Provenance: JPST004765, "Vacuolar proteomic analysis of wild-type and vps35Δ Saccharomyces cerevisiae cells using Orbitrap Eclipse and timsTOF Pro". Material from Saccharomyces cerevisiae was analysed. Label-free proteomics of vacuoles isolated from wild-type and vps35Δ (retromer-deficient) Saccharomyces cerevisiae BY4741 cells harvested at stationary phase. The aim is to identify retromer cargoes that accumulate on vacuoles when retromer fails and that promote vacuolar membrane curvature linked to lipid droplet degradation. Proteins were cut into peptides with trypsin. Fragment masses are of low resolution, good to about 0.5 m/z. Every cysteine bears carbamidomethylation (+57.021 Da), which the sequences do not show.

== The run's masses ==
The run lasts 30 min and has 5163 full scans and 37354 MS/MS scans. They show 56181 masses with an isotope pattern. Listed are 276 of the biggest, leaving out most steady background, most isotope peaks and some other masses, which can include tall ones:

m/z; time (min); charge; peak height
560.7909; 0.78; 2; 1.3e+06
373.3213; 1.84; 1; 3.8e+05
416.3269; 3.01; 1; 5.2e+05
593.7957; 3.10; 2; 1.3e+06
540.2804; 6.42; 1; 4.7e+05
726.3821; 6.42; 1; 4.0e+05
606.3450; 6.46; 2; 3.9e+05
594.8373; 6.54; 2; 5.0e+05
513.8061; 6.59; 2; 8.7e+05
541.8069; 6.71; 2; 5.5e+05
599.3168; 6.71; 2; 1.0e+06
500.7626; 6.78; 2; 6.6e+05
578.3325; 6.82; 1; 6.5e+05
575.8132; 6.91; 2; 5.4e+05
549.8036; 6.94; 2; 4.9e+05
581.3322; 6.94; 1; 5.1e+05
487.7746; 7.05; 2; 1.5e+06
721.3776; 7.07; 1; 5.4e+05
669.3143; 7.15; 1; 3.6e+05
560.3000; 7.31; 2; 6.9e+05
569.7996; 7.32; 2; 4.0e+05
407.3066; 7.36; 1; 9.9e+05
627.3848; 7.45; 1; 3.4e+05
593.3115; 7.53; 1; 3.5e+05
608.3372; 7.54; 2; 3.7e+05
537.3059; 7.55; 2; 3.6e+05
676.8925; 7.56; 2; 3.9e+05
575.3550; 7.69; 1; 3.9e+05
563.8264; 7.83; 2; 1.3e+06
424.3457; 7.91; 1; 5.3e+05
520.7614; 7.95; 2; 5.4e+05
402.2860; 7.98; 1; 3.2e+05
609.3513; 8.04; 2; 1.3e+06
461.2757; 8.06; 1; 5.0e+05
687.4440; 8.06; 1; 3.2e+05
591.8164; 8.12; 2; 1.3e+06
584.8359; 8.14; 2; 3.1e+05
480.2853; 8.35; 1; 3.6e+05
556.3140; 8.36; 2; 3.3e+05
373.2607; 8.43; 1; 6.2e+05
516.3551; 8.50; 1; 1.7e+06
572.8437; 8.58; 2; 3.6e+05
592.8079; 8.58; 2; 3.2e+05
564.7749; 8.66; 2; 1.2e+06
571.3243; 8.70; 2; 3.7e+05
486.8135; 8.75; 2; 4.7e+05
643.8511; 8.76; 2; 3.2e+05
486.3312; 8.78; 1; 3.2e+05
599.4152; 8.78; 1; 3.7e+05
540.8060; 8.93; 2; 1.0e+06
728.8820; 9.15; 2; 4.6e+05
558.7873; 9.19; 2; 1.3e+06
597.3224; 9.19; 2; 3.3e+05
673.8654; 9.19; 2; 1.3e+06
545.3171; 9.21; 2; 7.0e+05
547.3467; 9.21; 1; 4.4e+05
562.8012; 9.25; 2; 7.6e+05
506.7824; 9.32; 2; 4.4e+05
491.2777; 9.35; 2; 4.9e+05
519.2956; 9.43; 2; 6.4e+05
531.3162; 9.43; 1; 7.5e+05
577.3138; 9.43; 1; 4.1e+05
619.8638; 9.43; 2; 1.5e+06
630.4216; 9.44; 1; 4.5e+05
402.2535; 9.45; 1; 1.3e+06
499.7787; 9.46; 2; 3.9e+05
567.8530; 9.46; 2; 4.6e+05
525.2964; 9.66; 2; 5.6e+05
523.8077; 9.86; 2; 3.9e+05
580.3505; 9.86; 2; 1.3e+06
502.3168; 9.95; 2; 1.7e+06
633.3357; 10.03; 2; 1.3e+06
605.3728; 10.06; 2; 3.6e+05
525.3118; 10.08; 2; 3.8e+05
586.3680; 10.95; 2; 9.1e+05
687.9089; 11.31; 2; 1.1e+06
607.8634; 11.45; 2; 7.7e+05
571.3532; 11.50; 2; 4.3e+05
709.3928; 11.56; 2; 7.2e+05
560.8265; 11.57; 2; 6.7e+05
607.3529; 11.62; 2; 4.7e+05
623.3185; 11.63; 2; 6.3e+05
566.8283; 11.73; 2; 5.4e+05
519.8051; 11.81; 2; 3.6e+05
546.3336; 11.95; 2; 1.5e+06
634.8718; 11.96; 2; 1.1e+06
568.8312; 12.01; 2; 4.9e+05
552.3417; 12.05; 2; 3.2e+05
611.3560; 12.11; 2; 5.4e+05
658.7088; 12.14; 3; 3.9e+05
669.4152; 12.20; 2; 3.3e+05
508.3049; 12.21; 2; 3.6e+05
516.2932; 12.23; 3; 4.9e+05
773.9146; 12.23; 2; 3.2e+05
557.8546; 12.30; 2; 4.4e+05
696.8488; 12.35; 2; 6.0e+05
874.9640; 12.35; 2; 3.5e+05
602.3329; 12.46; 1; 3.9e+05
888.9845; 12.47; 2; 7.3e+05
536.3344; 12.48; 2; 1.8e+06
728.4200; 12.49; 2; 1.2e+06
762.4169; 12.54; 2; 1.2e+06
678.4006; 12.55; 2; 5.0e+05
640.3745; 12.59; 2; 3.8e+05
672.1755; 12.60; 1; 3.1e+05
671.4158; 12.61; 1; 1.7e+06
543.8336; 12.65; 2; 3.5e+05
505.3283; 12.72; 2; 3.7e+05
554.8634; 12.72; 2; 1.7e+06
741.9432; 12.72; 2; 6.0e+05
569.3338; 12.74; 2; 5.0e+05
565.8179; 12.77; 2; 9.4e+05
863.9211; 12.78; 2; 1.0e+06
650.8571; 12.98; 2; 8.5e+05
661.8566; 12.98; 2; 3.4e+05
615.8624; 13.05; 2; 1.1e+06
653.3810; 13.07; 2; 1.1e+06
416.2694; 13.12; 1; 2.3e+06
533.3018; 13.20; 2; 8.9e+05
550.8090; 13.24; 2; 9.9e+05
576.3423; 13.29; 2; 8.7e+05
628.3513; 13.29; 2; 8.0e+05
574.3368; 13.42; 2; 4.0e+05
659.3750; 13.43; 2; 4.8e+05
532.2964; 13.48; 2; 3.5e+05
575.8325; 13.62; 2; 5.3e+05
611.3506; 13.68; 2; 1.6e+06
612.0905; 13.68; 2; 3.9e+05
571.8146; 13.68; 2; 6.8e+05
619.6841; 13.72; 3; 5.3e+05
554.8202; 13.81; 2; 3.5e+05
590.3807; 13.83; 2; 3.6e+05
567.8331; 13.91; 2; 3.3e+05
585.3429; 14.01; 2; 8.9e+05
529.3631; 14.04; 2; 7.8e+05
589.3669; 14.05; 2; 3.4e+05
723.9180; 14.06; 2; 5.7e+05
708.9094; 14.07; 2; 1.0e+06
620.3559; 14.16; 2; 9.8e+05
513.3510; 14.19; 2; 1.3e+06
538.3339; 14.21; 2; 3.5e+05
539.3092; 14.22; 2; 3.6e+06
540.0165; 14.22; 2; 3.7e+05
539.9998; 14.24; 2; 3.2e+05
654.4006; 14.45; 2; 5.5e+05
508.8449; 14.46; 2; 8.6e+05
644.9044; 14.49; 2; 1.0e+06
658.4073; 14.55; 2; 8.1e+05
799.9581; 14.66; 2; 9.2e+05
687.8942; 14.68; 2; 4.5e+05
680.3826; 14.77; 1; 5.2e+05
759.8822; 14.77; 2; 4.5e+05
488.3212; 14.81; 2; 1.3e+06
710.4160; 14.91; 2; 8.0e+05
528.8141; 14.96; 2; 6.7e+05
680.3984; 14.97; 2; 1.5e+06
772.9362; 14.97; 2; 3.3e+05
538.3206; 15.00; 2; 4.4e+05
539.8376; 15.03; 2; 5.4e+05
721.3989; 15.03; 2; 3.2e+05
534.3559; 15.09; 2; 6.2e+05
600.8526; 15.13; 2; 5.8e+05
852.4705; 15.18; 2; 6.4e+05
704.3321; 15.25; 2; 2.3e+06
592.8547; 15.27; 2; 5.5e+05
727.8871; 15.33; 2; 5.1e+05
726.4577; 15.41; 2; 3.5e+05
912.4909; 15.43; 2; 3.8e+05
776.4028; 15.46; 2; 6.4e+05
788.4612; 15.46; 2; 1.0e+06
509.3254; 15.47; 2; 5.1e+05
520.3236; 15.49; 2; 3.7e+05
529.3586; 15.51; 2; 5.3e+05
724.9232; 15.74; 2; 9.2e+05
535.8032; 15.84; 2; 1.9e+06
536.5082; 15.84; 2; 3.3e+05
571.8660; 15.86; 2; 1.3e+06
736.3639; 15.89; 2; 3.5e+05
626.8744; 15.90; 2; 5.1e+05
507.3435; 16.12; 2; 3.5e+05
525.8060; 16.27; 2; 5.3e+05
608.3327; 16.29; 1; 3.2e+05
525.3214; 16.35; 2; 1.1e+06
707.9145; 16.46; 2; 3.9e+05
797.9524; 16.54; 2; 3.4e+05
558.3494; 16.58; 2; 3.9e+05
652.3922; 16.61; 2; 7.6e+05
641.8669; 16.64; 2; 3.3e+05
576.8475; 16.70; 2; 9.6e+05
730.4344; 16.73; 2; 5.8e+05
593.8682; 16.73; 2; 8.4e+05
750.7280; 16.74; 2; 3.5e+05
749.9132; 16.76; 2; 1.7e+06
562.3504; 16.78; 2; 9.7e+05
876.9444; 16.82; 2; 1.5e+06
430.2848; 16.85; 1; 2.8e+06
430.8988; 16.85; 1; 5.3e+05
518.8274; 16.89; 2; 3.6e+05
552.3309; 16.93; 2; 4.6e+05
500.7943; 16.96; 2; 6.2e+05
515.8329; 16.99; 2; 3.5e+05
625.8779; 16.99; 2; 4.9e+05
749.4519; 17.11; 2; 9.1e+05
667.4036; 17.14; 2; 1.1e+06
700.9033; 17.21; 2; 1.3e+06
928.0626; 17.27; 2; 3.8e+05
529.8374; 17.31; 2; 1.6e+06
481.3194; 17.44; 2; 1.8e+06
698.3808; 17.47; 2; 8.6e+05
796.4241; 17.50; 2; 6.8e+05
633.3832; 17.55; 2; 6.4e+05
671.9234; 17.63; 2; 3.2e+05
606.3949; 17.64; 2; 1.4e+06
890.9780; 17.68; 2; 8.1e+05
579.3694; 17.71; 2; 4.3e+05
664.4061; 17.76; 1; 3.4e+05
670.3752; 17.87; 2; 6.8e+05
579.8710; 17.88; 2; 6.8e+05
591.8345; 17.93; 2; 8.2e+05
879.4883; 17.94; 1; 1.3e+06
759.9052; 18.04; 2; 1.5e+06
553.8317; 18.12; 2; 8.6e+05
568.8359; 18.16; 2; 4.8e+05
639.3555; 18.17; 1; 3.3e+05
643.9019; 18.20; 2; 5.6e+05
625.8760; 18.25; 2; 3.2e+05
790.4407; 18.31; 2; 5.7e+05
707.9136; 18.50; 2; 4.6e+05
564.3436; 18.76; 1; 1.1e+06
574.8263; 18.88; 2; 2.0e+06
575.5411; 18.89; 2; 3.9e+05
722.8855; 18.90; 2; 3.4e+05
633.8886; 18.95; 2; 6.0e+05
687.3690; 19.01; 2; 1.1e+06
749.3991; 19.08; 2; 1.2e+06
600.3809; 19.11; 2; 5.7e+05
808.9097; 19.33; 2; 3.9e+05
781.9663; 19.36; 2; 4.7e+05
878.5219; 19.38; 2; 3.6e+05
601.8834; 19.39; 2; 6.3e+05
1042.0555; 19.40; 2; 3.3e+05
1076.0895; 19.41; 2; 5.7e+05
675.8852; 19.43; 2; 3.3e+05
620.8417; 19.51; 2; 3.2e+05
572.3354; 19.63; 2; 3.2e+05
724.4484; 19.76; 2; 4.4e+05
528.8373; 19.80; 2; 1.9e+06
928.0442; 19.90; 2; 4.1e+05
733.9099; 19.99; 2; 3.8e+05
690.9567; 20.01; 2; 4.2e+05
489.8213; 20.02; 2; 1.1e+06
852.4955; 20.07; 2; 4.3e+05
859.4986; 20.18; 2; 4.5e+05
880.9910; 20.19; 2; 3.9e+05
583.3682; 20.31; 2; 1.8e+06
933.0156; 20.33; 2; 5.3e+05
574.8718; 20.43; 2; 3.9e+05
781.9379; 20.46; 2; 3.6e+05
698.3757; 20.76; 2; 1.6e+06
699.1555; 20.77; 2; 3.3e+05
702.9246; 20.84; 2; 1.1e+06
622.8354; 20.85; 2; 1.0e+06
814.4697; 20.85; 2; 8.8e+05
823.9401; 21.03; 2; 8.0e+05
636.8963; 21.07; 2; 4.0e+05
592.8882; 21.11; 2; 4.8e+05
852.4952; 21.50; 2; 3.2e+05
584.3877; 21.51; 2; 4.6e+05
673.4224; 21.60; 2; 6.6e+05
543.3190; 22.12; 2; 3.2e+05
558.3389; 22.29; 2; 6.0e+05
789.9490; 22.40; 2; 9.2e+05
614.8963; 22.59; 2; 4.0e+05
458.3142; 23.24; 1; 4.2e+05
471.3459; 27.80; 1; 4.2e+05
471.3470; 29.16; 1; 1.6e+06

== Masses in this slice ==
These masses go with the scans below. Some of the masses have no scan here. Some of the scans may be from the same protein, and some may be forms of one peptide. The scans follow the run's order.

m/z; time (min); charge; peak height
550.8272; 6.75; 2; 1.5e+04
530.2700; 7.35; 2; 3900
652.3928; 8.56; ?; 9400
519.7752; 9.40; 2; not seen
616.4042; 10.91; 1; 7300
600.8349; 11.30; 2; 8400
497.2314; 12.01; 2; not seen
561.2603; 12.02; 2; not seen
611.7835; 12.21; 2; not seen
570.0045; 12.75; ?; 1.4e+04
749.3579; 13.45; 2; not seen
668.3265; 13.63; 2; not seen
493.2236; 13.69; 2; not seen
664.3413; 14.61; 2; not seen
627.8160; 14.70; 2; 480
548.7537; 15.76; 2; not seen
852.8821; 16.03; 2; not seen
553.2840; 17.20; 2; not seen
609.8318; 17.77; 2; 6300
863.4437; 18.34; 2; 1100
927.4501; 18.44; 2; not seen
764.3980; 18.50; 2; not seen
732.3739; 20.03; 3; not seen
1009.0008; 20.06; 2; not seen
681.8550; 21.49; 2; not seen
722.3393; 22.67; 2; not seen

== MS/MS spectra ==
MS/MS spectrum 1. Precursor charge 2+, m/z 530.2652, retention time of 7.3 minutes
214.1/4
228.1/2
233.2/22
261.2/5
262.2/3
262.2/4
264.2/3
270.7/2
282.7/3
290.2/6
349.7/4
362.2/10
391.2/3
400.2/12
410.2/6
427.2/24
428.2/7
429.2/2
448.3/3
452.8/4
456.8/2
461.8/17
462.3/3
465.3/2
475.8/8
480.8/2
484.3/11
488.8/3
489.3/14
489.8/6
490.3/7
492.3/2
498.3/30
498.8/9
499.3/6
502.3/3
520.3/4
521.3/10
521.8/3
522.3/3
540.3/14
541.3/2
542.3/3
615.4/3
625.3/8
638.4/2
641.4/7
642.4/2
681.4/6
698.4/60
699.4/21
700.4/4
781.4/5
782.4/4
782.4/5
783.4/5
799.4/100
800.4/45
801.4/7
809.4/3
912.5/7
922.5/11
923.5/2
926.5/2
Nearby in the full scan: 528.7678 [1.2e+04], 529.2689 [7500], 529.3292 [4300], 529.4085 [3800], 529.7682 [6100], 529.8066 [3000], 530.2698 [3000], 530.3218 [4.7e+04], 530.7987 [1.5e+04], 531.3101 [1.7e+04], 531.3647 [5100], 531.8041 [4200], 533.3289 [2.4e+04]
Putative peptide: M(ox)ITGTIHDR
Conf.: very strong
Protein: V-type proton ATPase subunit d (VMA6, P32366)
Explained peaks: [(233.2, "a2"), (261.2, "b2"), (290.2, "y2"), (362.2, "b3"), (400.2, "y7^2"), (410.2, "y3-17"), (427.2, "y3"), (428.2, "y3 M+1"), (492.3, "a5"), (502.3, "b5-18"), (520.3, "b5"), (521.3, "precursor-18^2"), (540.3, "y4"), (541.3, "y4 M+1"), (615.4, "b6-18"), (641.4, "y5"), (642.4, "y5 M+1"), (681.4, "y6-17"), (698.4, "y6"), (699.4, "y6 M+1"), (781.4, "y7-18"), (799.4, "y7"), (800.4, "y7 M+1"), (912.5, "y8")]

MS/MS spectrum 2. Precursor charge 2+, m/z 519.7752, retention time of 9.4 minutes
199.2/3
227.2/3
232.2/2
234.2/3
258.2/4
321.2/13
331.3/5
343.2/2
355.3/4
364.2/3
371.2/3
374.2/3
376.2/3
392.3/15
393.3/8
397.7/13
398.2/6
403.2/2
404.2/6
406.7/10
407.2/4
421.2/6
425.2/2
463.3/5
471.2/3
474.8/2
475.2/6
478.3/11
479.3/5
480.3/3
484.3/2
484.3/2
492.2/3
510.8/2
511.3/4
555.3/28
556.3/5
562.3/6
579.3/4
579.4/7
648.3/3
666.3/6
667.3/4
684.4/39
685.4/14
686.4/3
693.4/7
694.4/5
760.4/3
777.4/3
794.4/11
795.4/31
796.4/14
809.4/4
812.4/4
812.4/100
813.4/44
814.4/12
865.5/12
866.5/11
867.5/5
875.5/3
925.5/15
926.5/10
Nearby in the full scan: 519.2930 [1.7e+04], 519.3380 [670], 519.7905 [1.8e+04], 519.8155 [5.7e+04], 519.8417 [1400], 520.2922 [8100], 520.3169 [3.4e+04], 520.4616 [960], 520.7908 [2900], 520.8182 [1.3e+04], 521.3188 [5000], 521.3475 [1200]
Putative peptide: LIQEYASSK
Conf.: very strong
Protein: V-type proton ATPase subunit d (VMA6, P32366)
Explained peaks: [(199.2, "a2"), (227.2, "b2"), (234.2, "y2"), (321.2, "y3"), (355.3, "b3"), (374.2, "y4-18"), (392.3, "y4"), (397.7, "y7-18^2"), (406.7, "y7^2"), (463.3, "y8^2"), (484.3, "b4"), (555.3, "y5"), (556.3, "y5 M+1"), (666.3, "y6-18"), (684.4, "y6"), (685.4, "y6 M+1"), (794.4, "y7-18"), (795.4, "y7-17"), (796.4, "y7-17 M+1"), (812.4, "y7"), (813.4, "y7 M+1"), (875.5, "b8-17"), (925.5, "y8"), (926.5, "y8 M+1")]

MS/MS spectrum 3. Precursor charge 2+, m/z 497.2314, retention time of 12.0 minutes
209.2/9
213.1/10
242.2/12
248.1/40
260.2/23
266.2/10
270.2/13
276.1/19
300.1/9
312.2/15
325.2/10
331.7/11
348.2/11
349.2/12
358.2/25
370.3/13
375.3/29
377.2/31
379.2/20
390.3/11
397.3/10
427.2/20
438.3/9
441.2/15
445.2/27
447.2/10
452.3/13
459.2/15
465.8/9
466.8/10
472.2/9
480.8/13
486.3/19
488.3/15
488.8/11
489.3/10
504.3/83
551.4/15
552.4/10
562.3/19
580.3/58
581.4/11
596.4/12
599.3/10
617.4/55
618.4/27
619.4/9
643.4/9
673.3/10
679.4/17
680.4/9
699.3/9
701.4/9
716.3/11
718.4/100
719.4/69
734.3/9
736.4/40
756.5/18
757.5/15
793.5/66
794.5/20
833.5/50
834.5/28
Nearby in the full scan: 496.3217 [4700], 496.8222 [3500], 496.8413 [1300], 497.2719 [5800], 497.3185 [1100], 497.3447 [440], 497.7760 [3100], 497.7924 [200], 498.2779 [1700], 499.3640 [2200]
Putative peptide: CDTLEDLK
Conf.: very strong
Protein: V-type proton ATPase subunit d (VMA6, P32366)
Explained peaks: [(242.2, "y2-18"), (248.1, "a2"), (260.2, "y2"), (276.1, "b2"), (349.2, "a3"), (358.2, "y3-17"), (375.3, "y3"), (377.2, "b3"), (472.2, "b4-18"), (486.3, "y4-18"), (488.3, "precursor-18^2"), (504.3, "y4"), (599.3, "y5-18"), (617.4, "y5"), (618.4, "y5 M+1"), (701.4, "y6-17"), (716.3, "b6-18"), (718.4, "y6"), (734.3, "b6"), (833.5, "y7"), (834.5, "y7 M+1")]

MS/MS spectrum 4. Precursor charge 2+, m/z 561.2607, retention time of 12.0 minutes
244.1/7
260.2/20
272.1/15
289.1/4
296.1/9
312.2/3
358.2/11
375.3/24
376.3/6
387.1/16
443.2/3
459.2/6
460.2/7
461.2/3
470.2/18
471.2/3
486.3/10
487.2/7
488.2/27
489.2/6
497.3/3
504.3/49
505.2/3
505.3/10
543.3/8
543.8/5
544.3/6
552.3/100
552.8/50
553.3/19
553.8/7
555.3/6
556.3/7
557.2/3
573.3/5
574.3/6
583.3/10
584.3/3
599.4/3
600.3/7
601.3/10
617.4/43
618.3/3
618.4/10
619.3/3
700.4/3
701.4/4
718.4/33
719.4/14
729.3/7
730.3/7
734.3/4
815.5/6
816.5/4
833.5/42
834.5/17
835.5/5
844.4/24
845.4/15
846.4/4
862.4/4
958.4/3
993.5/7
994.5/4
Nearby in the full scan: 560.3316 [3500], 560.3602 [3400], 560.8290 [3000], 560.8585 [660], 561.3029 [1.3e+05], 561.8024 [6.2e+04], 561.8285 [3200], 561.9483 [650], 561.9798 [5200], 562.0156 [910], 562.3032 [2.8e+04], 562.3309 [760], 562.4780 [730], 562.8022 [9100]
Relative to scan 3, the neutral mass is about 128.06 Da heavier. The peaks in common include that scan's y2, y3, y4, y5, y6 and y7. Moved by the same mass: scan 3's b3 to 505.2 (b4 here), b6 to 862.4 (b7 here).
Putative peptide: QCDTLEDLK
Conf.: very strong
Protein: V-type proton ATPase subunit d (VMA6, P32366)
Explained peaks: [(260.2, "y2"), (272.1, "b2-17"), (289.1, "b2"), (358.2, "y3-17"), (375.3, "y3"), (387.1, "b3-17"), (486.3, "y4-18"), (488.2, "b4-17"), (489.2, "b4-17 M+1"), (497.3, "y8^2"), (504.3, "y4"), (505.2, "b4"), (552.3, "precursor-18^2"), (599.4, "y5-18"), (601.3, "b5-17"), (617.4, "y5"), (618.3, "b5"), (700.4, "y6-18"), (701.4, "y6-17"), (718.4, "y6"), (719.4, "y6 M+1"), (729.3, "b6-18"), (815.5, "y7-18"), (833.5, "y7"), (834.5, "y7 M+1"), (844.4, "b7-18"), (862.4, "b7"), (958.4, "b8-17"), (993.5, "y8"), (994.5, "y8 M+1")]

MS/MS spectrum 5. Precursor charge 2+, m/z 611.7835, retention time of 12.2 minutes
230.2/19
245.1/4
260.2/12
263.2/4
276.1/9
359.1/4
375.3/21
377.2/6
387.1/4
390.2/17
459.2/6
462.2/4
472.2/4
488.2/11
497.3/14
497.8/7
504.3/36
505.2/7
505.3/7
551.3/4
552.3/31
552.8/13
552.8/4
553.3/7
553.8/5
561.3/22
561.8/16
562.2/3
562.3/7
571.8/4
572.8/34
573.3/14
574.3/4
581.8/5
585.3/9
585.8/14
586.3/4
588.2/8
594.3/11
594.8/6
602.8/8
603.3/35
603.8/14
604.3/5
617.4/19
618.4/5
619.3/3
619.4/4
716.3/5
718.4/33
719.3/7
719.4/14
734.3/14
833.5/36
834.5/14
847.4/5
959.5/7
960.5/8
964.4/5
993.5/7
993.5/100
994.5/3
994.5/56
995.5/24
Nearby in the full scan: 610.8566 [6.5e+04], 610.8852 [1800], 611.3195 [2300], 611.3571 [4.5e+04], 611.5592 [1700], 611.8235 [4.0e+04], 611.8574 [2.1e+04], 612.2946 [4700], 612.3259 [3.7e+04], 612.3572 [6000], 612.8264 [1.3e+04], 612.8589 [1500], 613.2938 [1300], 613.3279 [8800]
Compared with scan 4, this peptide measures about 101.05 Da heavier. Shared peaks include scan 4's y2, y3, y4, y5, y6, y7, y8 and y8^2. Shifted by that mass: that scan's b2 to 390.2 (b3 here), b5 to 719.3 (b6 here).
Putative peptide: TQCDTLEDLK
Conf.: very strong
Protein: V-type proton ATPase subunit d (VMA6, P32366)
Explained peaks: [(230.2, "b2"), (260.2, "y2"), (375.3, "y3"), (390.2, "b3"), (488.2, "b4-17"), (497.3, "y8^2"), (504.3, "y4"), (505.2, "b4"), (552.3, "y9-18^2"), (561.3, "y9^2"), (588.2, "b5-18"), (602.8, "precursor-18^2"), (617.4, "y5"), (618.4, "y5 M+1"), (718.4, "y6"), (719.3, "b6"), (833.5, "y7"), (834.5, "y7 M+1"), (993.5, "y8"), (994.5, "y8 M+1")]

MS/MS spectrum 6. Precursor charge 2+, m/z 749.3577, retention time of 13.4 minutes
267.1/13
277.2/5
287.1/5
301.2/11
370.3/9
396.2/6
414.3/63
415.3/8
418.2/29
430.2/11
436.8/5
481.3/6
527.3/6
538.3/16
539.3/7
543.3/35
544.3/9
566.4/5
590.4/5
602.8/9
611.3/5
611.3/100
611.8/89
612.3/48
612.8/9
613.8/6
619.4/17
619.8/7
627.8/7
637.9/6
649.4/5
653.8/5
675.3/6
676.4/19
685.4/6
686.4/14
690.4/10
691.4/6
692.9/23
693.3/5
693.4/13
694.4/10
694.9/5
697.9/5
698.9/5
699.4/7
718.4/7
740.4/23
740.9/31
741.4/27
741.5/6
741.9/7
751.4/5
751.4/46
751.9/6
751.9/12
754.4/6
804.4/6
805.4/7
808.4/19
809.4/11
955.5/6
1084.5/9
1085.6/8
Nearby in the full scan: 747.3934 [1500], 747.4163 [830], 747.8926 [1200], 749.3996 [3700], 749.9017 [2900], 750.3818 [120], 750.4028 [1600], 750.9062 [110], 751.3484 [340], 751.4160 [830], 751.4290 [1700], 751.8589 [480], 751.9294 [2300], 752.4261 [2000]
Putative peptide: LYHEFNYIRDQ
Conf.: very strong
Protein: V-type proton ATPase subunit d (VMA6, P32366)
Explained peaks: [(277.2, "b2"), (396.2, "b3-18"), (414.3, "b3"), (415.3, "b3 M+1"), (418.2, "y3"), (543.3, "b4"), (544.3, "b4 M+1"), (611.3, "y9^2"), (676.4, "y5-18 or b10^2"), (690.4, "b5"), (691.4, "b5 M+1"), (692.9, "y10^2"), (694.4, "y5"), (740.4, "precursor-18^2"), (804.4, "b6"), (808.4, "y6"), (809.4, "y6 M+1"), (955.5, "y7"), (1084.5, "y8")]

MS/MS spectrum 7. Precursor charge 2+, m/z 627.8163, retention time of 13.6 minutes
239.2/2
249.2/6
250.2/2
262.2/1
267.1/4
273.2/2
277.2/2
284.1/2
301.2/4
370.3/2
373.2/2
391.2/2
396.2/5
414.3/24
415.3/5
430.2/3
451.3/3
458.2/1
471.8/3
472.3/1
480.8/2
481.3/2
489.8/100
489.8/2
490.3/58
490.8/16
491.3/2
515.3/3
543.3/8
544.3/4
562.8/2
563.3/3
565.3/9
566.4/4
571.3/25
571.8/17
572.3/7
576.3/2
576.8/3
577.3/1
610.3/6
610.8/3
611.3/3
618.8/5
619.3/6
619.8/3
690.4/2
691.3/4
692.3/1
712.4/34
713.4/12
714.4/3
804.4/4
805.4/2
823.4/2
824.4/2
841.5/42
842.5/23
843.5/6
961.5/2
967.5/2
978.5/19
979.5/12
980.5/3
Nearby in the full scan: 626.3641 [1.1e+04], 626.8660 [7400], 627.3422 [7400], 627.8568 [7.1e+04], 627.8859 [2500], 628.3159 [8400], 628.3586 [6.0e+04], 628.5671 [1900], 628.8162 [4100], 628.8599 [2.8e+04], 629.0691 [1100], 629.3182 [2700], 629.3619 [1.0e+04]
Against scan 6, this peptide measures about 243.08 Da lighter. Shared peaks include scan 6's b2, b3, b4, b5 and b6. Moved by the same mass, divided by the ion's charge: that scan's y5 to 451.3 (y3 here), y6 to 565.3 (y4 here), y7 to 712.4 (y5 here), y8 to 841.5 (y6 here), y9^2 to 489.8 (y7^2 here).
Putative peptide: LYHEFNYIR
Conf.: very strong
Protein: V-type proton ATPase subunit d (VMA6, P32366)
Explained peaks: [(249.2, "a2"), (277.2, "b2"), (396.2, "b3-18"), (414.3, "b3"), (415.3, "b3 M+1"), (451.3, "y3"), (489.8, "y7^2"), (515.3, "a4"), (543.3, "b4"), (544.3, "b4 M+1"), (565.3, "y4"), (566.4, "y4 M+1"), (571.3, "y8^2"), (618.8, "precursor-18^2"), (690.4, "b5"), (712.4, "y5"), (713.4, "y5 M+1"), (804.4, "b6"), (805.4, "b6 M+1"), (824.4, "y6-17"), (841.5, "y6"), (842.5, "y6 M+1"), (967.5, "b7"), (978.5, "y7"), (979.5, "y7 M+1")]

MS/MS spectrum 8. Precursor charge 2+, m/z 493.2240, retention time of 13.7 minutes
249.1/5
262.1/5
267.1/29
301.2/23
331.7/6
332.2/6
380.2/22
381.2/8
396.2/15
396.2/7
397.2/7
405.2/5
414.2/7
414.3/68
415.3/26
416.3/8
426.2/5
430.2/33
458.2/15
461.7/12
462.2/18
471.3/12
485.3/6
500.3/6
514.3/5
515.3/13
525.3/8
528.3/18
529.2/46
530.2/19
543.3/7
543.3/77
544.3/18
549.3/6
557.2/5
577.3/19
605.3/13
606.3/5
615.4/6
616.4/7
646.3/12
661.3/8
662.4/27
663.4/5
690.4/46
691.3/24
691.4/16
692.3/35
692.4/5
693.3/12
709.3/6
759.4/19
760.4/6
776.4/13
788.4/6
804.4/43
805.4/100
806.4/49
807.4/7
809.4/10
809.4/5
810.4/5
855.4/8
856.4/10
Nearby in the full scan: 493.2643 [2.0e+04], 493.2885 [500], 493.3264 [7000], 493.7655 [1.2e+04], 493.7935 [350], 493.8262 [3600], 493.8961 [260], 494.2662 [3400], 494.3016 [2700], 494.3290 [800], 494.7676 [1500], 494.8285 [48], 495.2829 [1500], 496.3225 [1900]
Compared with scan 7, the neutral mass is about 269.18 Da lighter. Shared peaks include scan 7's b3, b4, b5 and b6. Shifted by that mass: that scan's y7 to 709.3 (y5 here).
Putative peptide: LYHEFNY
Conf.: strong
Protein: V-type proton ATPase subunit d (VMA6, P32366)
Explained peaks: [(249.1, "a2"), (396.2, "b3-18"), (414.3, "b3"), (415.3, "b3 M+1"), (426.2, "y3-17"), (525.3, "b4-18"), (543.3, "b4"), (544.3, "b4 M+1"), (690.4, "b5"), (691.3, "b5 M+1"), (709.3, "y5"), (804.4, "b6"), (855.4, "y6-17")]

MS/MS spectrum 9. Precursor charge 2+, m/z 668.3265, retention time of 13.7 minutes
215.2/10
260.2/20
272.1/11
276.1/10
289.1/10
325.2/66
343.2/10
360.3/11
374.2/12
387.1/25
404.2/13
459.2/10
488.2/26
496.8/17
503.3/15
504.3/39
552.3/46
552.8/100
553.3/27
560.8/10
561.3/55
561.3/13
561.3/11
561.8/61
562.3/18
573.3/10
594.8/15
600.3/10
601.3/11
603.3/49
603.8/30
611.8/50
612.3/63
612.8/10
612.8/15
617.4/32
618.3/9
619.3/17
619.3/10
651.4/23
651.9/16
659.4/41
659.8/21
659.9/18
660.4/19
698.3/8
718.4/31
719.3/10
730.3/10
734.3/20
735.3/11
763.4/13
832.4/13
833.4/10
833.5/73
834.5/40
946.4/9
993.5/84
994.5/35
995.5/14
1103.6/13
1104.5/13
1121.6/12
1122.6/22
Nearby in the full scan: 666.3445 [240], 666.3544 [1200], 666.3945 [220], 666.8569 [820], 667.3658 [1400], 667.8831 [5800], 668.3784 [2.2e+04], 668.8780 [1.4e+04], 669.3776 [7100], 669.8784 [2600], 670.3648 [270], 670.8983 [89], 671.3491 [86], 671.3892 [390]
Compared with scan 5, the neutral mass is about 113.09 Da heavier. Recurring here: scan 5's y2, y4, y5, y6, y7, y8 and y9^2. Shifted by that mass: scan 5's b2 to 343.2 (b3 here), b3 to 503.3 (b4 here), b6 to 832.4 (b7 here).
Putative peptide: LTQCDTLEDLK
Conf.: very strong
Protein: V-type proton ATPase subunit d (VMA6, P32366)
Explained peaks: [(215.2, "b2"), (260.2, "y2"), (325.2, "b3-18"), (343.2, "b3"), (503.3, "b4"), (504.3, "y4"), (561.3, "y9^2"), (600.3, "b5-18"), (601.3, "b5-17"), (611.8, "y10^2"), (617.4, "y5"), (659.4, "precursor-18^2"), (718.4, "y6"), (832.4, "b7"), (833.5, "y7"), (834.5, "y7 M+1"), (993.5, "y8"), (994.5, "y8 M+1"), (1103.6, "y9-18"), (1104.5, "y9-17"), (1121.6, "y9")]

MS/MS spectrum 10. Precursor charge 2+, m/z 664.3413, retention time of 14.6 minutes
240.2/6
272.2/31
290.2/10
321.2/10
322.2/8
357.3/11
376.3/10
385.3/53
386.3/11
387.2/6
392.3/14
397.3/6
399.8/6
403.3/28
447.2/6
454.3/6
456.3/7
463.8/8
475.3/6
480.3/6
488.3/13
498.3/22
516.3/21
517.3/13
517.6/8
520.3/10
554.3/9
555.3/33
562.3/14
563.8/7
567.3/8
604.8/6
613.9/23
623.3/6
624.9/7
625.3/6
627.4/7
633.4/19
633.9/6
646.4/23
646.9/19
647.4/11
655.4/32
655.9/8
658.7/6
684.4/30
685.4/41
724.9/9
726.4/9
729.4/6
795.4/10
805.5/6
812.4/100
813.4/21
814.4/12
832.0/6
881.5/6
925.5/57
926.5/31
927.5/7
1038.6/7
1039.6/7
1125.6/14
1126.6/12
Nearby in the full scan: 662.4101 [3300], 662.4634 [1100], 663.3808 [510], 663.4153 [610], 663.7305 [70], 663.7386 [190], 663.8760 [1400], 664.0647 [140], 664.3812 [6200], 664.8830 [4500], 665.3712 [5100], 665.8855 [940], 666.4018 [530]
Relative to scan 2, this peptide measures about 289.13 Da heavier. Recurring here: scan 2's y3, y4, y5, y6, y7 and y8. Shifted by that mass: that scan's b2 to 516.3 (b5 here).
Putative peptide: TTSLIQEYASSK
Conf.: very strong
Protein: V-type proton ATPase subunit d (VMA6, P32366)
Explained peaks: [(272.2, "b3-18"), (290.2, "b3"), (321.2, "y3"), (385.3, "b4-18"), (386.3, "b4-18 M+1"), (392.3, "y4"), (403.3, "b4"), (454.3, "y8-18^2"), (488.3, "a5"), (498.3, "b5-18"), (516.3, "b5"), (555.3, "y5"), (604.8, "y11-18^2"), (613.9, "y11^2"), (627.4, "b6-17"), (655.4, "precursor-18^2"), (684.4, "y6"), (795.4, "y7-17"), (812.4, "y7"), (813.4, "y7 M+1"), (925.5, "y8"), (926.5, "y8 M+1"), (1038.6, "y9"), (1125.6, "y10"), (1126.6, "y10 M+1")]

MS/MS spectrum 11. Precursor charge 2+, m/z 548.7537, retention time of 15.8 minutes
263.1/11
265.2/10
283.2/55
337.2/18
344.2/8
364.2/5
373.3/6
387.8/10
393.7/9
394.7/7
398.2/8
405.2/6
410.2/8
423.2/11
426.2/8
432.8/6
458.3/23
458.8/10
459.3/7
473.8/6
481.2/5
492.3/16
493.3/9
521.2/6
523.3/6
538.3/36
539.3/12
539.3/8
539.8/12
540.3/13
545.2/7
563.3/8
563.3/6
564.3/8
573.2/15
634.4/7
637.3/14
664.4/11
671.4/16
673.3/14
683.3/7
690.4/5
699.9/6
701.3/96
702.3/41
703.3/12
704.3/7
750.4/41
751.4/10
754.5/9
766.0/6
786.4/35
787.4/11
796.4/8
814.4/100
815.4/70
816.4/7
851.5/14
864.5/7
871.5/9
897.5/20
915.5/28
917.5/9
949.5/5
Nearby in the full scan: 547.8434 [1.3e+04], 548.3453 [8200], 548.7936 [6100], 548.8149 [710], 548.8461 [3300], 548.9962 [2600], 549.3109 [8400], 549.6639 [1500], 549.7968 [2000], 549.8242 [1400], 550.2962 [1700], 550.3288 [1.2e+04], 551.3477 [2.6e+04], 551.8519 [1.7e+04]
Putative peptide: KFM(ox)DYITY
Conf.: very strong
Protein: V-type proton ATPase subunit d (VMA6, P32366)
Explained peaks: [(265.2, "y2-18"), (283.2, "y2"), (405.2, "b3-18"), (423.2, "b3"), (458.3, "b7^2"), (521.2, "b4-17"), (538.3, "b4"), (539.3, "b4 M+1"), (539.8, "precursor-18^2"), (673.3, "a5"), (683.3, "b5-18"), (701.3, "b5"), (702.3, "b5 M+1"), (796.4, "b6-18"), (814.4, "b6"), (897.5, "b7-18"), (915.5, "b7")]

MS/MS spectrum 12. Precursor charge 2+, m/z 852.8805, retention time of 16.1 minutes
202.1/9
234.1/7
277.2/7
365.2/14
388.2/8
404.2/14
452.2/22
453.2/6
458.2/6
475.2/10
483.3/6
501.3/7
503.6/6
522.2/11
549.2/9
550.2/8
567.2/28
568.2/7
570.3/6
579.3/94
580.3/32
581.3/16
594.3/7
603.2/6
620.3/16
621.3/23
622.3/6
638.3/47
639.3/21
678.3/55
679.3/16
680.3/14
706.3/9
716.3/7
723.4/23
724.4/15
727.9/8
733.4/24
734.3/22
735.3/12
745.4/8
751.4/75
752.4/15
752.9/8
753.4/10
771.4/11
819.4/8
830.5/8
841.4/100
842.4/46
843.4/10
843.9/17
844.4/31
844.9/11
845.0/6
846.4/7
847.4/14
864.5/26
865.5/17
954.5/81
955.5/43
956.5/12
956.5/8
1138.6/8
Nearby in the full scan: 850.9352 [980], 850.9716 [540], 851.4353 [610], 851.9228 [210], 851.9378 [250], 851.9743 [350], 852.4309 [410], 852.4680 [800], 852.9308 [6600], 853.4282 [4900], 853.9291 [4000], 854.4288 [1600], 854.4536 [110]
Putative peptide: MEGVYFNIDNGFIEG
Conf.: weak
Protein: V-type proton ATPase subunit d (VMA6, P32366), if the peptide is right
Explained peaks: [(522.2, "y5"), (733.4, "y7-18"), (751.4, "y7"), (752.4, "y7 M+1"), (841.4, "b7"), (842.4, "b7 M+1"), (843.9, "precursor-18^2"), (846.4, "y8-18"), (847.4, "y8-17"), (864.5, "y8"), (865.5, "y8 M+1"), (954.5, "b8"), (955.5, "b8 M+1")]

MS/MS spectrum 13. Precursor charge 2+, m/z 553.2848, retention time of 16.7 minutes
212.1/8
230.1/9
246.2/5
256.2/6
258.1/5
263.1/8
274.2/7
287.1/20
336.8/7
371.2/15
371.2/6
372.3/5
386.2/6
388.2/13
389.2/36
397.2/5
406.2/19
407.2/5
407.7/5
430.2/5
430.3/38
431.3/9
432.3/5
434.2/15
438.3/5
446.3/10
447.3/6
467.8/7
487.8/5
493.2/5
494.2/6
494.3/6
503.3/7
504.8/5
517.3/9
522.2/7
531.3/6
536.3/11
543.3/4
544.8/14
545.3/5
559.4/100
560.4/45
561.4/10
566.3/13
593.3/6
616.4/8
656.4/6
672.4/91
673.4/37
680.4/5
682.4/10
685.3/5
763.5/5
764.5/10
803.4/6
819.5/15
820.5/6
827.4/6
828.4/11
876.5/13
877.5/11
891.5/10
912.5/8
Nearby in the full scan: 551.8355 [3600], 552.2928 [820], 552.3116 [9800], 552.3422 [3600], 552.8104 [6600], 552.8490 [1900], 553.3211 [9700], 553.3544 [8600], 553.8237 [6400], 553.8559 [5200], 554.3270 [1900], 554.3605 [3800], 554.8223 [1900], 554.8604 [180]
Putative peptide: DNGFIEGVVR
Conf.: very strong
Protein: V-type proton ATPase subunit d (VMA6, P32366)
Explained peaks: [(212.1, "b2-18"), (230.1, "b2"), (256.2, "y2-18"), (274.2, "y2"), (287.1, "b3"), (336.8, "y6^2"), (406.2, "a4"), (430.3, "y4"), (431.3, "y4 M+1"), (434.2, "b4"), (559.4, "y5"), (560.4, "y5 M+1"), (672.4, "y6"), (673.4, "y6 M+1"), (819.5, "y7"), (820.5, "y7 M+1"), (876.5, "y8")]

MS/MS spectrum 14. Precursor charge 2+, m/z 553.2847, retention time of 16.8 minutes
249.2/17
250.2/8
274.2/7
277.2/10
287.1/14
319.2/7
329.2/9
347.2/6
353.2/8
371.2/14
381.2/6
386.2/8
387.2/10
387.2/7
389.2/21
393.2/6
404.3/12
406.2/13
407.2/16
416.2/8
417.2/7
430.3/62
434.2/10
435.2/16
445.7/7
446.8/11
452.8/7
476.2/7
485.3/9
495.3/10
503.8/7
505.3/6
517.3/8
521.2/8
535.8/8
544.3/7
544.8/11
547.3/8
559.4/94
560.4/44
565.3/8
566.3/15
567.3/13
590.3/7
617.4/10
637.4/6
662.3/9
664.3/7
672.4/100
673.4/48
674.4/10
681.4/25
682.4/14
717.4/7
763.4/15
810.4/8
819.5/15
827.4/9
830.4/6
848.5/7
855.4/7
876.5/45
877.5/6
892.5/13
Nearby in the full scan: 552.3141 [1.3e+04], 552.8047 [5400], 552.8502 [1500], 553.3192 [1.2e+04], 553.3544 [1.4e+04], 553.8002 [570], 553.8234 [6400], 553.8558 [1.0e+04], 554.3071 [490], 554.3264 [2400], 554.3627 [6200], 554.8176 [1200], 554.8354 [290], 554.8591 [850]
Same precursor as scan 13 and at about the same time. The peaks in common include that scan's b3, b4, y2, y4, y5, y6, y7 and y8.
Putative peptide: DNGFIEGVVR
Conf.: very strong
Protein: V-type proton ATPase subunit d (VMA6, P32366)
Explained peaks: [(274.2, "y2"), (287.1, "b3"), (406.2, "a4"), (416.2, "b4-18"), (430.3, "y4"), (434.2, "b4"), (544.3, "precursor-18^2"), (547.3, "b5"), (559.4, "y5"), (560.4, "y5 M+1"), (672.4, "y6"), (673.4, "y6 M+1"), (819.5, "y7"), (876.5, "y8"), (877.5, "y8 M+1")]

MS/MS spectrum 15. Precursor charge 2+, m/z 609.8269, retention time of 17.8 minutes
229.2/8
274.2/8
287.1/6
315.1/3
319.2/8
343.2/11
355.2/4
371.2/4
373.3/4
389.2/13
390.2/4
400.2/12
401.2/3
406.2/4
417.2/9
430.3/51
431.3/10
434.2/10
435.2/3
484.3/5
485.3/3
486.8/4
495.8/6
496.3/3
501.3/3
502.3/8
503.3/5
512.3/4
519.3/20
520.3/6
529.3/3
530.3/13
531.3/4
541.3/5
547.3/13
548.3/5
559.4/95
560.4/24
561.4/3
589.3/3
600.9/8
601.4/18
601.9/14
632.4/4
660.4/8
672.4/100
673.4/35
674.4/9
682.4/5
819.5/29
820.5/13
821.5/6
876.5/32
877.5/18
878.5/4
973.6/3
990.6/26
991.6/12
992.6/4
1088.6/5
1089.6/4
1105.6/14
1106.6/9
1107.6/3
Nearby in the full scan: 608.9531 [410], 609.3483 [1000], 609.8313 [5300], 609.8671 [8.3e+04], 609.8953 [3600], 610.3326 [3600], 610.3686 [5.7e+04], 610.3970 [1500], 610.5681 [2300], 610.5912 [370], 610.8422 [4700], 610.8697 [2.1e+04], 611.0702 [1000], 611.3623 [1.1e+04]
Against scan 13, this peptide measures about 113.08 Da heavier. Shared peaks include that scan's y2, y4, y5, y6, y7 and y8. Shifted by that mass: that scan's b2 to 343.2 (b3 here), b3 to 400.2 (b4 here), b4 to 547.3 (b5 here).
Putative peptide: IDNGFIEGVVR
Conf.: very strong
Protein: V-type proton ATPase subunit d (VMA6, P32366)
Explained peaks: [(229.2, "b2"), (274.2, "y2"), (315.1, "a3"), (343.2, "b3"), (355.2, "y3-18"), (373.3, "y3"), (400.2, "b4"), (401.2, "b4 M+1"), (430.3, "y4"), (431.3, "y4 M+1"), (495.8, "y9^2"), (519.3, "a5"), (529.3, "b5-18"), (530.3, "b5-17"), (531.3, "b5-17 M+1"), (541.3, "y5-18"), (547.3, "b5"), (548.3, "b5 M+1"), (559.4, "y5"), (560.4, "y5 M+1"), (600.9, "precursor-18^2"), (632.4, "a6"), (660.4, "b6"), (672.4, "y6"), (673.4, "y6 M+1"), (819.5, "y7"), (820.5, "y7 M+1"), (876.5, "y8"), (877.5, "y8 M+1"), (973.6, "y9-17"), (990.6, "y9"), (991.6, "y9 M+1"), (1088.6, "y10-17"), (1089.6, "y10-17 M+1"), (1105.6, "y10"), (1106.6, "y10 M+1")]

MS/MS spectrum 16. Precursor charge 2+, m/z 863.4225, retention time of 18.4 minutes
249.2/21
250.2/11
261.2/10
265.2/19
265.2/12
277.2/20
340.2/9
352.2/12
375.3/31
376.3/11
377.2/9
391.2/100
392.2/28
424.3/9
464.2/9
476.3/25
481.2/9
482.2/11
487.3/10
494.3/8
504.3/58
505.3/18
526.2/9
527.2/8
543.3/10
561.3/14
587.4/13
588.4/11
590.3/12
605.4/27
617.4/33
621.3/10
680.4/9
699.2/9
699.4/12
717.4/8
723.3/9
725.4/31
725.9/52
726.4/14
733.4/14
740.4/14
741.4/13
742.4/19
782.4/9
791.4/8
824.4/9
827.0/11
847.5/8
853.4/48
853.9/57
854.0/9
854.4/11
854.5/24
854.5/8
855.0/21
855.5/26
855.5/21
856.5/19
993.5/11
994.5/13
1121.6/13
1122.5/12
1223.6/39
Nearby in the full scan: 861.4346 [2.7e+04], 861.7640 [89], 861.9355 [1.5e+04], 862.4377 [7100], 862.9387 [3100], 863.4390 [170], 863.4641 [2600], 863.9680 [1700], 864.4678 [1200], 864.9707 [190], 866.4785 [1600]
Relative to scan 9, this peptide measures about 390.19 Da heavier. Recurring here: that scan's y5, y8, y9 and y9^2. Shifted by that mass: that scan's b2 to 605.4 (b5 here), b3 to 733.4 (b6 here).
Putative peptide: YINLTQCDTLEDLK
Conf.: very strong
Protein: V-type proton ATPase subunit d (VMA6, P32366)
Explained peaks: [(249.2, "a2"), (277.2, "b2"), (375.3, "y3"), (376.3, "y3 M+1"), (391.2, "b3"), (392.2, "b3 M+1"), (476.3, "a4"), (487.3, "b4-17 or y4-17"), (504.3, "y4 or b4"), (561.3, "y9^2"), (587.4, "b5-18"), (605.4, "b5"), (617.4, "y5"), (725.4, "y12^2"), (733.4, "b6"), (853.9, "precursor-18^2"), (993.5, "y8"), (1121.6, "y9"), (1122.5, "y9 M+1")]

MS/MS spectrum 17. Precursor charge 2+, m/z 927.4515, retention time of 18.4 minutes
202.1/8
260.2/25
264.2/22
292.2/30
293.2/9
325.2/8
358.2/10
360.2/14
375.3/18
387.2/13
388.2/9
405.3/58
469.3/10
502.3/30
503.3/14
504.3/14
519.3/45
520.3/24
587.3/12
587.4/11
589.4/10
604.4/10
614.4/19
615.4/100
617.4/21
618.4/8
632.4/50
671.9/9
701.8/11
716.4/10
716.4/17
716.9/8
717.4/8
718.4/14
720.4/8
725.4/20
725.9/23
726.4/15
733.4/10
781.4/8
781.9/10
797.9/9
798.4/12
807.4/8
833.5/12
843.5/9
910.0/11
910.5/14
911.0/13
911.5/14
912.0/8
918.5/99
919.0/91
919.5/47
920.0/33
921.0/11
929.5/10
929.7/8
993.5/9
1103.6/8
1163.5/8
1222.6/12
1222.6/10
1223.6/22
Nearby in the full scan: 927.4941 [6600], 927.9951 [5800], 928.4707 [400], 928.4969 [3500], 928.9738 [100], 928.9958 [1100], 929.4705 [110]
Against scan 16, this peptide measures about 128.06 Da heavier. Recurring here: that scan's y3, y5, y8 and y12^2. Moved by the same mass: that scan's b2 to 405.3 (b3 here), b3 to 519.3 (b4 here), b5 to 733.4 (b6 here).
Putative peptide: QYINLTQCDTLEDLK
Conf.: very strong
Protein: V-type proton ATPase subunit d (VMA6, P32366)
Explained peaks: [(260.2, "y2"), (264.2, "a2"), (292.2, "b2"), (358.2, "y3-17"), (375.3, "y3"), (387.2, "b3-18"), (405.3, "b3"), (502.3, "b4-17"), (504.3, "y4"), (519.3, "b4"), (604.4, "a5"), (614.4, "b5-18"), (615.4, "b5-17"), (617.4, "y5"), (618.4, "y5 M+1"), (632.4, "b5"), (716.4, "b6-17"), (718.4, "y6"), (725.4, "y12^2"), (733.4, "b6"), (781.9, "y13^2"), (833.5, "y7"), (843.5, "b7-18"), (918.5, "precursor-18^2"), (993.5, "y8"), (1103.6, "y9-18"), (1222.6, "y10")]

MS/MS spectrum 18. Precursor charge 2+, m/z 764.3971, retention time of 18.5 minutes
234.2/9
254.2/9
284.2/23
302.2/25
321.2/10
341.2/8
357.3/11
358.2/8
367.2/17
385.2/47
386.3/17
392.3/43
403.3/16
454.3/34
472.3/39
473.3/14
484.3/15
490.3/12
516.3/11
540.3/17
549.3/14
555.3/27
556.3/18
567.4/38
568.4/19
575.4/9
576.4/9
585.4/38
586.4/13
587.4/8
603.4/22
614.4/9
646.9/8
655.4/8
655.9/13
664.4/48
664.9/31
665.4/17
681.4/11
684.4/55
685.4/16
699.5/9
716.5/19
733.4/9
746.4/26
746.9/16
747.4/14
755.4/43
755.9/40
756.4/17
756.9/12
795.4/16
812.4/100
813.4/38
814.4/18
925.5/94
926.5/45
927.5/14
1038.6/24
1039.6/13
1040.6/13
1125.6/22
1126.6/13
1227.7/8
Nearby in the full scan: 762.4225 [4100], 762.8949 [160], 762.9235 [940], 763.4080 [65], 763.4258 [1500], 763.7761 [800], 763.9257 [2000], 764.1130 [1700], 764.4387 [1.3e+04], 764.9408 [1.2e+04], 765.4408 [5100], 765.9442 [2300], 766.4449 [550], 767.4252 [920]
Against scan 10, this peptide measures about 200.11 Da heavier. Shared peaks include that scan's y3, y4, y5, y6, y7, y8, y9 and y10. Shifted by that mass: that scan's b3 to 490.3 (b5 here), b4 to 603.4 (b6 here), b5 to 716.5 (b7 here).
Putative peptide: SLTTSLIQEYASSK
Conf.: very strong
Protein: V-type proton ATPase subunit d (VMA6, P32366)
Explained peaks: [(234.2, "y2"), (284.2, "b3-18"), (302.2, "b3"), (321.2, "y3"), (385.2, "b4-18"), (386.3, "b4-18 M+1"), (392.3, "y4"), (403.3, "b4"), (472.3, "b5-18"), (473.3, "b5-18 M+1"), (490.3, "b5"), (555.3, "y5"), (575.4, "a6"), (585.4, "b6-18"), (586.4, "b6-18 M+1"), (603.4, "b6"), (664.4, "y12^2"), (684.4, "y6"), (685.4, "y6 M+1"), (716.5, "b7"), (755.4, "precursor-18^2"), (795.4, "y7-17"), (812.4, "y7"), (813.4, "y7 M+1"), (925.5, "y8"), (926.5, "y8 M+1"), (1038.6, "y9"), (1039.6, "y9 M+1"), (1125.6, "y10"), (1126.6, "y10 M+1")]

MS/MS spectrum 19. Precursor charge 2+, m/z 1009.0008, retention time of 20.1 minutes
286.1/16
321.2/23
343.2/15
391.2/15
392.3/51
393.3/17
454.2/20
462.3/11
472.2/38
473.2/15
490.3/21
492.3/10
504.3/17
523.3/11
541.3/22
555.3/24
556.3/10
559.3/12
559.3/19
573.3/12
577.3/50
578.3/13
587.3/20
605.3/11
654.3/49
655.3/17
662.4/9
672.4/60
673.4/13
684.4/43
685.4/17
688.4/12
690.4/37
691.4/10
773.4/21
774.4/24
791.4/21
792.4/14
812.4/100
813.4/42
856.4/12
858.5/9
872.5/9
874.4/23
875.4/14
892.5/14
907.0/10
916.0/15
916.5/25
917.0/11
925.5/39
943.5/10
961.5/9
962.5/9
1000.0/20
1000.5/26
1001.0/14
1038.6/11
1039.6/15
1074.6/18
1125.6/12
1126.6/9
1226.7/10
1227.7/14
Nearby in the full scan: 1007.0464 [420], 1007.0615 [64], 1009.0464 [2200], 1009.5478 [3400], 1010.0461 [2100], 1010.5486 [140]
Against scan 18, this peptide measures about 489.21 Da heavier. Shared peaks include scan 18's y3, y4, y5, y6, y7, y8, y9 and y10. Moved by the same mass: that scan's b3 to 791.4 (b8 here), b4 to 892.5 (b9 here).
Putative peptide: SVSSESLTTSLIQEYASSK
Conf.: very strong
Protein: V-type proton ATPase subunit d (VMA6, P32366)
Explained peaks: [(321.2, "y3"), (343.2, "b4-18"), (392.3, "y4"), (393.3, "y4 M+1"), (462.3, "a5"), (472.2, "b5-18"), (473.2, "b5-18 M+1"), (490.3, "b5"), (555.3, "y5"), (556.3, "y5 M+1"), (559.3, "b6-18"), (577.3, "b6"), (578.3, "b6 M+1"), (662.4, "a7"), (672.4, "b7-18"), (673.4, "b7-18 M+1"), (684.4, "y6"), (685.4, "y6 M+1"), (690.4, "b7"), (691.4, "b7 M+1"), (773.4, "b8-18"), (791.4, "b8"), (812.4, "y7"), (813.4, "y7 M+1"), (872.5, "y16^2"), (874.4, "b9-18"), (875.4, "b9-18 M+1"), (892.5, "b9"), (916.0, "y17^2"), (925.5, "y8"), (961.5, "b10-18"), (1000.0, "precursor-18^2"), (1038.6, "y9"), (1074.6, "b11-18"), (1125.6, "y10"), (1126.6, "y10 M+1"), (1226.7, "y11")]

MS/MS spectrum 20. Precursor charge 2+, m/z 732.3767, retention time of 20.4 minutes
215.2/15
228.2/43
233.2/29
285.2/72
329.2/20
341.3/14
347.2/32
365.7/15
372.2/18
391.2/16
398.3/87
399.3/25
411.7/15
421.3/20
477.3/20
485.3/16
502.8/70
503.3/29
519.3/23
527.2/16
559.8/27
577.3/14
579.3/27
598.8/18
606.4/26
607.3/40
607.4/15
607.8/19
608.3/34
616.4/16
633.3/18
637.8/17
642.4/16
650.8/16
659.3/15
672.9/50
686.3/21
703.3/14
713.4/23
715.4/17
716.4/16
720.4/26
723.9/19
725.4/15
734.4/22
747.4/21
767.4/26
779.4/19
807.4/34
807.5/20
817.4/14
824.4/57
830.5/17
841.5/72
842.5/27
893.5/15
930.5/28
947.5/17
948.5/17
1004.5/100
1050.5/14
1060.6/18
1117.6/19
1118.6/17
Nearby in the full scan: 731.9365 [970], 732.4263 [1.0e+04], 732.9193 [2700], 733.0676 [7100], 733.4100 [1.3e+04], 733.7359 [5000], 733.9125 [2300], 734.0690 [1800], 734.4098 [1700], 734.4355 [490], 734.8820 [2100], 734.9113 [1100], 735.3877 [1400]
Putative peptide: NGLLSNNQYINLT
Conf.: very strong
Protein: V-type proton ATPase subunit d (VMA6, P32366)
Explained peaks: [(215.2, "y2-18"), (233.2, "y2"), (285.2, "b3"), (329.2, "y3-18"), (347.2, "y3"), (398.3, "b4"), (399.3, "b4 M+1"), (485.3, "b5"), (606.4, "y5-17"), (713.4, "b7"), (734.4, "y6-17"), (824.4, "b8-17"), (841.5, "b8"), (842.5, "b8 M+1"), (1004.5, "b9"), (1117.6, "b10"), (1118.6, "b10 M+1")]

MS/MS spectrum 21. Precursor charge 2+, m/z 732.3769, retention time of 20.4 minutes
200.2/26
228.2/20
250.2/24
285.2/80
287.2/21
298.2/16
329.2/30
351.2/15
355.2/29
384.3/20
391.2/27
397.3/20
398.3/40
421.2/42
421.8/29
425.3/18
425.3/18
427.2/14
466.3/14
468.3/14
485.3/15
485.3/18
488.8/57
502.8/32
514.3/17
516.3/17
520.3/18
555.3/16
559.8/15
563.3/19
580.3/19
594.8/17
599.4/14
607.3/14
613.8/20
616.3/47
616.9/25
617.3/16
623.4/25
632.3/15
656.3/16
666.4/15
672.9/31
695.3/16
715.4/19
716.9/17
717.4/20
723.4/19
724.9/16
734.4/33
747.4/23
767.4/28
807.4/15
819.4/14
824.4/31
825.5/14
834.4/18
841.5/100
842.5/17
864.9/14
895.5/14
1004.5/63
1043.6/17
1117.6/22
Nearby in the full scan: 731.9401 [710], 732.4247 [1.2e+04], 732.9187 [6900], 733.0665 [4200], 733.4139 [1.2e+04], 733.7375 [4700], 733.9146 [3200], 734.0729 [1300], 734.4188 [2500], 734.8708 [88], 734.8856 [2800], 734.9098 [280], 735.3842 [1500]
Same precursor as scan 20 and at about the same time. The peaks in common include that scan's b3, b4, b5, b8, b9 and b10.
Putative peptide: NGLLSNNQYINLT
Conf.: very strong
Protein: V-type proton ATPase subunit d (VMA6, P32366)
Explained peaks: [(285.2, "b3"), (329.2, "y3-18"), (398.3, "b4"), (468.3, "b5-17"), (485.3, "b5"), (599.4, "b6"), (623.4, "y5"), (695.3, "b7-18"), (723.4, "precursor-18^2"), (734.4, "y6-17"), (824.4, "b8-17"), (825.5, "b8-17 M+1"), (841.5, "b8"), (842.5, "b8 M+1"), (1004.5, "b9"), (1117.6, "b10")]

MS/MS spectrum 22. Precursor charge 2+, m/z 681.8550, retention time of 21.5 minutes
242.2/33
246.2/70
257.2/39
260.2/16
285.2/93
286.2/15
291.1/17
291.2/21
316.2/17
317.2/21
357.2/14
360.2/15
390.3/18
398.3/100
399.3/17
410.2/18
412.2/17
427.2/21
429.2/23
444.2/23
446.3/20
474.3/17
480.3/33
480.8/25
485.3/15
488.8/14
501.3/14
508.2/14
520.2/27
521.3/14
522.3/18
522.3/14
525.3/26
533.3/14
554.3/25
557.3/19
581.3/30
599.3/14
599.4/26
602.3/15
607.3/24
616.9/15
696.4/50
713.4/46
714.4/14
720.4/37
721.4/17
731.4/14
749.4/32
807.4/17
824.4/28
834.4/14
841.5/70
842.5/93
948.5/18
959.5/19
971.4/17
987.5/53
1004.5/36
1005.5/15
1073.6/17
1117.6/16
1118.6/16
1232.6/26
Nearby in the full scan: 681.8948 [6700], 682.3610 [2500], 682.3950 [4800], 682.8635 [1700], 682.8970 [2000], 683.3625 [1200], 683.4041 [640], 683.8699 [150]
Relative to scan 20, this peptide measures about 101.04 Da lighter. Recurring here: that scan's b3, b4, b5, b7, b8, b9 and b10. Moved by the same mass: that scan's y3 to 246.2 (y2 here).
Putative peptide: NGLLSNNQYINL
Conf.: very strong
Protein: V-type proton ATPase subunit d (VMA6, P32366)
Explained peaks: [(246.2, "y2"), (257.2, "a3"), (285.2, "b3"), (398.3, "b4"), (399.3, "b4 M+1"), (485.3, "b5"), (522.3, "y4"), (581.3, "b6-18"), (599.4, "b6"), (696.4, "b7-17"), (713.4, "b7"), (714.4, "b7 M+1"), (824.4, "b8-17"), (841.5, "b8"), (948.5, "y8-17"), (987.5, "b9-17"), (1004.5, "b9"), (1005.5, "b9 M+1"), (1117.6, "b10")]

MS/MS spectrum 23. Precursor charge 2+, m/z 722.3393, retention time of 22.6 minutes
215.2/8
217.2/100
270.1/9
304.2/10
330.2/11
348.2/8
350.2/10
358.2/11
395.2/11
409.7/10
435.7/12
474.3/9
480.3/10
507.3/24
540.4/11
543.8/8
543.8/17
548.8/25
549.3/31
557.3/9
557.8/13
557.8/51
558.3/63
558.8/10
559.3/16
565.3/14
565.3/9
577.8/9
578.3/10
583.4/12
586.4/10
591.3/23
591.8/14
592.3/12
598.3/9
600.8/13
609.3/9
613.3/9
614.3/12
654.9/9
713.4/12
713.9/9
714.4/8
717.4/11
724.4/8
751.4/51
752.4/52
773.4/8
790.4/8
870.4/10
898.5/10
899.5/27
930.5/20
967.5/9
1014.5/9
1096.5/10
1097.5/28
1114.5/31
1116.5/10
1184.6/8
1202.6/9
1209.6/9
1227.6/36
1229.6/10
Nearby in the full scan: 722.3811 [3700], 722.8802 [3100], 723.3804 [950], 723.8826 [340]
Putative peptide: CHPLGWFDTLPT
Conf.: very strong
Protein: V-type proton ATPase subunit d (VMA6, P32366)
Explained peaks: [(217.2, "y2"), (270.1, "a2"), (330.2, "y3"), (395.2, "b3"), (480.3, "a4"), (557.8, "b9^2"), (565.3, "b5"), (713.4, "precursor-18^2"), (751.4, "b6"), (870.4, "a7"), (898.5, "b7"), (1096.5, "b9-18"), (1114.5, "b9"), (1209.6, "b10-18"), (1227.6, "b10")]

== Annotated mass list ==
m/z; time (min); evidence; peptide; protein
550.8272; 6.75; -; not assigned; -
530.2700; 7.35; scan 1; M(ox)ITGTIHDR; VMA6
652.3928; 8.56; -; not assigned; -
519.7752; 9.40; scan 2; LIQEYASSK; VMA6
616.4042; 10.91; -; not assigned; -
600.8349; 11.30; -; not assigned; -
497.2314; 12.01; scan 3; CDTLEDLK; VMA6
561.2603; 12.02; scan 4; QCDTLEDLK; VMA6
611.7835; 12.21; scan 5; TQCDTLEDLK; VMA6
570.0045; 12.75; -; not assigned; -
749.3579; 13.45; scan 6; LYHEFNYIRDQ; VMA6
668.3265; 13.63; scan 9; LTQCDTLEDLK; VMA6
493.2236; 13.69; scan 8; LYHEFNY; VMA6
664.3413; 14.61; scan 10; TTSLIQEYASSK; VMA6
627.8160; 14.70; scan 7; LYHEFNYIR; VMA6
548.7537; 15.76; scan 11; KFM(ox)DYITY; VMA6
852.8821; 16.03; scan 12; MEGVYFNIDNGFIEG (only a guess); VMA6, if the peptide is right
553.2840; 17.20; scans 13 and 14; DNGFIEGVVR; VMA6
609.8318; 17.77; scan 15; IDNGFIEGVVR; VMA6
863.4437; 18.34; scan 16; YINLTQCDTLEDLK; VMA6
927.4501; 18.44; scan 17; QYINLTQCDTLEDLK; VMA6
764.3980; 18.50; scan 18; SLTTSLIQEYASSK; VMA6
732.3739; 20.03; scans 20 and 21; NGLLSNNQYINLT; VMA6
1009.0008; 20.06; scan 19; SVSSESLTTSLIQEYASSK; VMA6
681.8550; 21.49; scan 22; NGLLSNNQYINL; VMA6
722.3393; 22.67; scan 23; CHPLGWFDTLPT; VMA6

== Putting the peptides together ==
- Scans 1, 2, 3, 4, 5, 6, 7, 8, 9, 10, 11, 13, 14, 15, 16, 17, 18, 19, 20, 21, 22 and 23: 20 peptides of V-type proton ATPase subunit d (VMA6, P32366). These scans cover residues 8-18, 22-43, 57-86, 93-100, 110-118 and 127-138 of its 345 residues. Scan 12 may belong here too.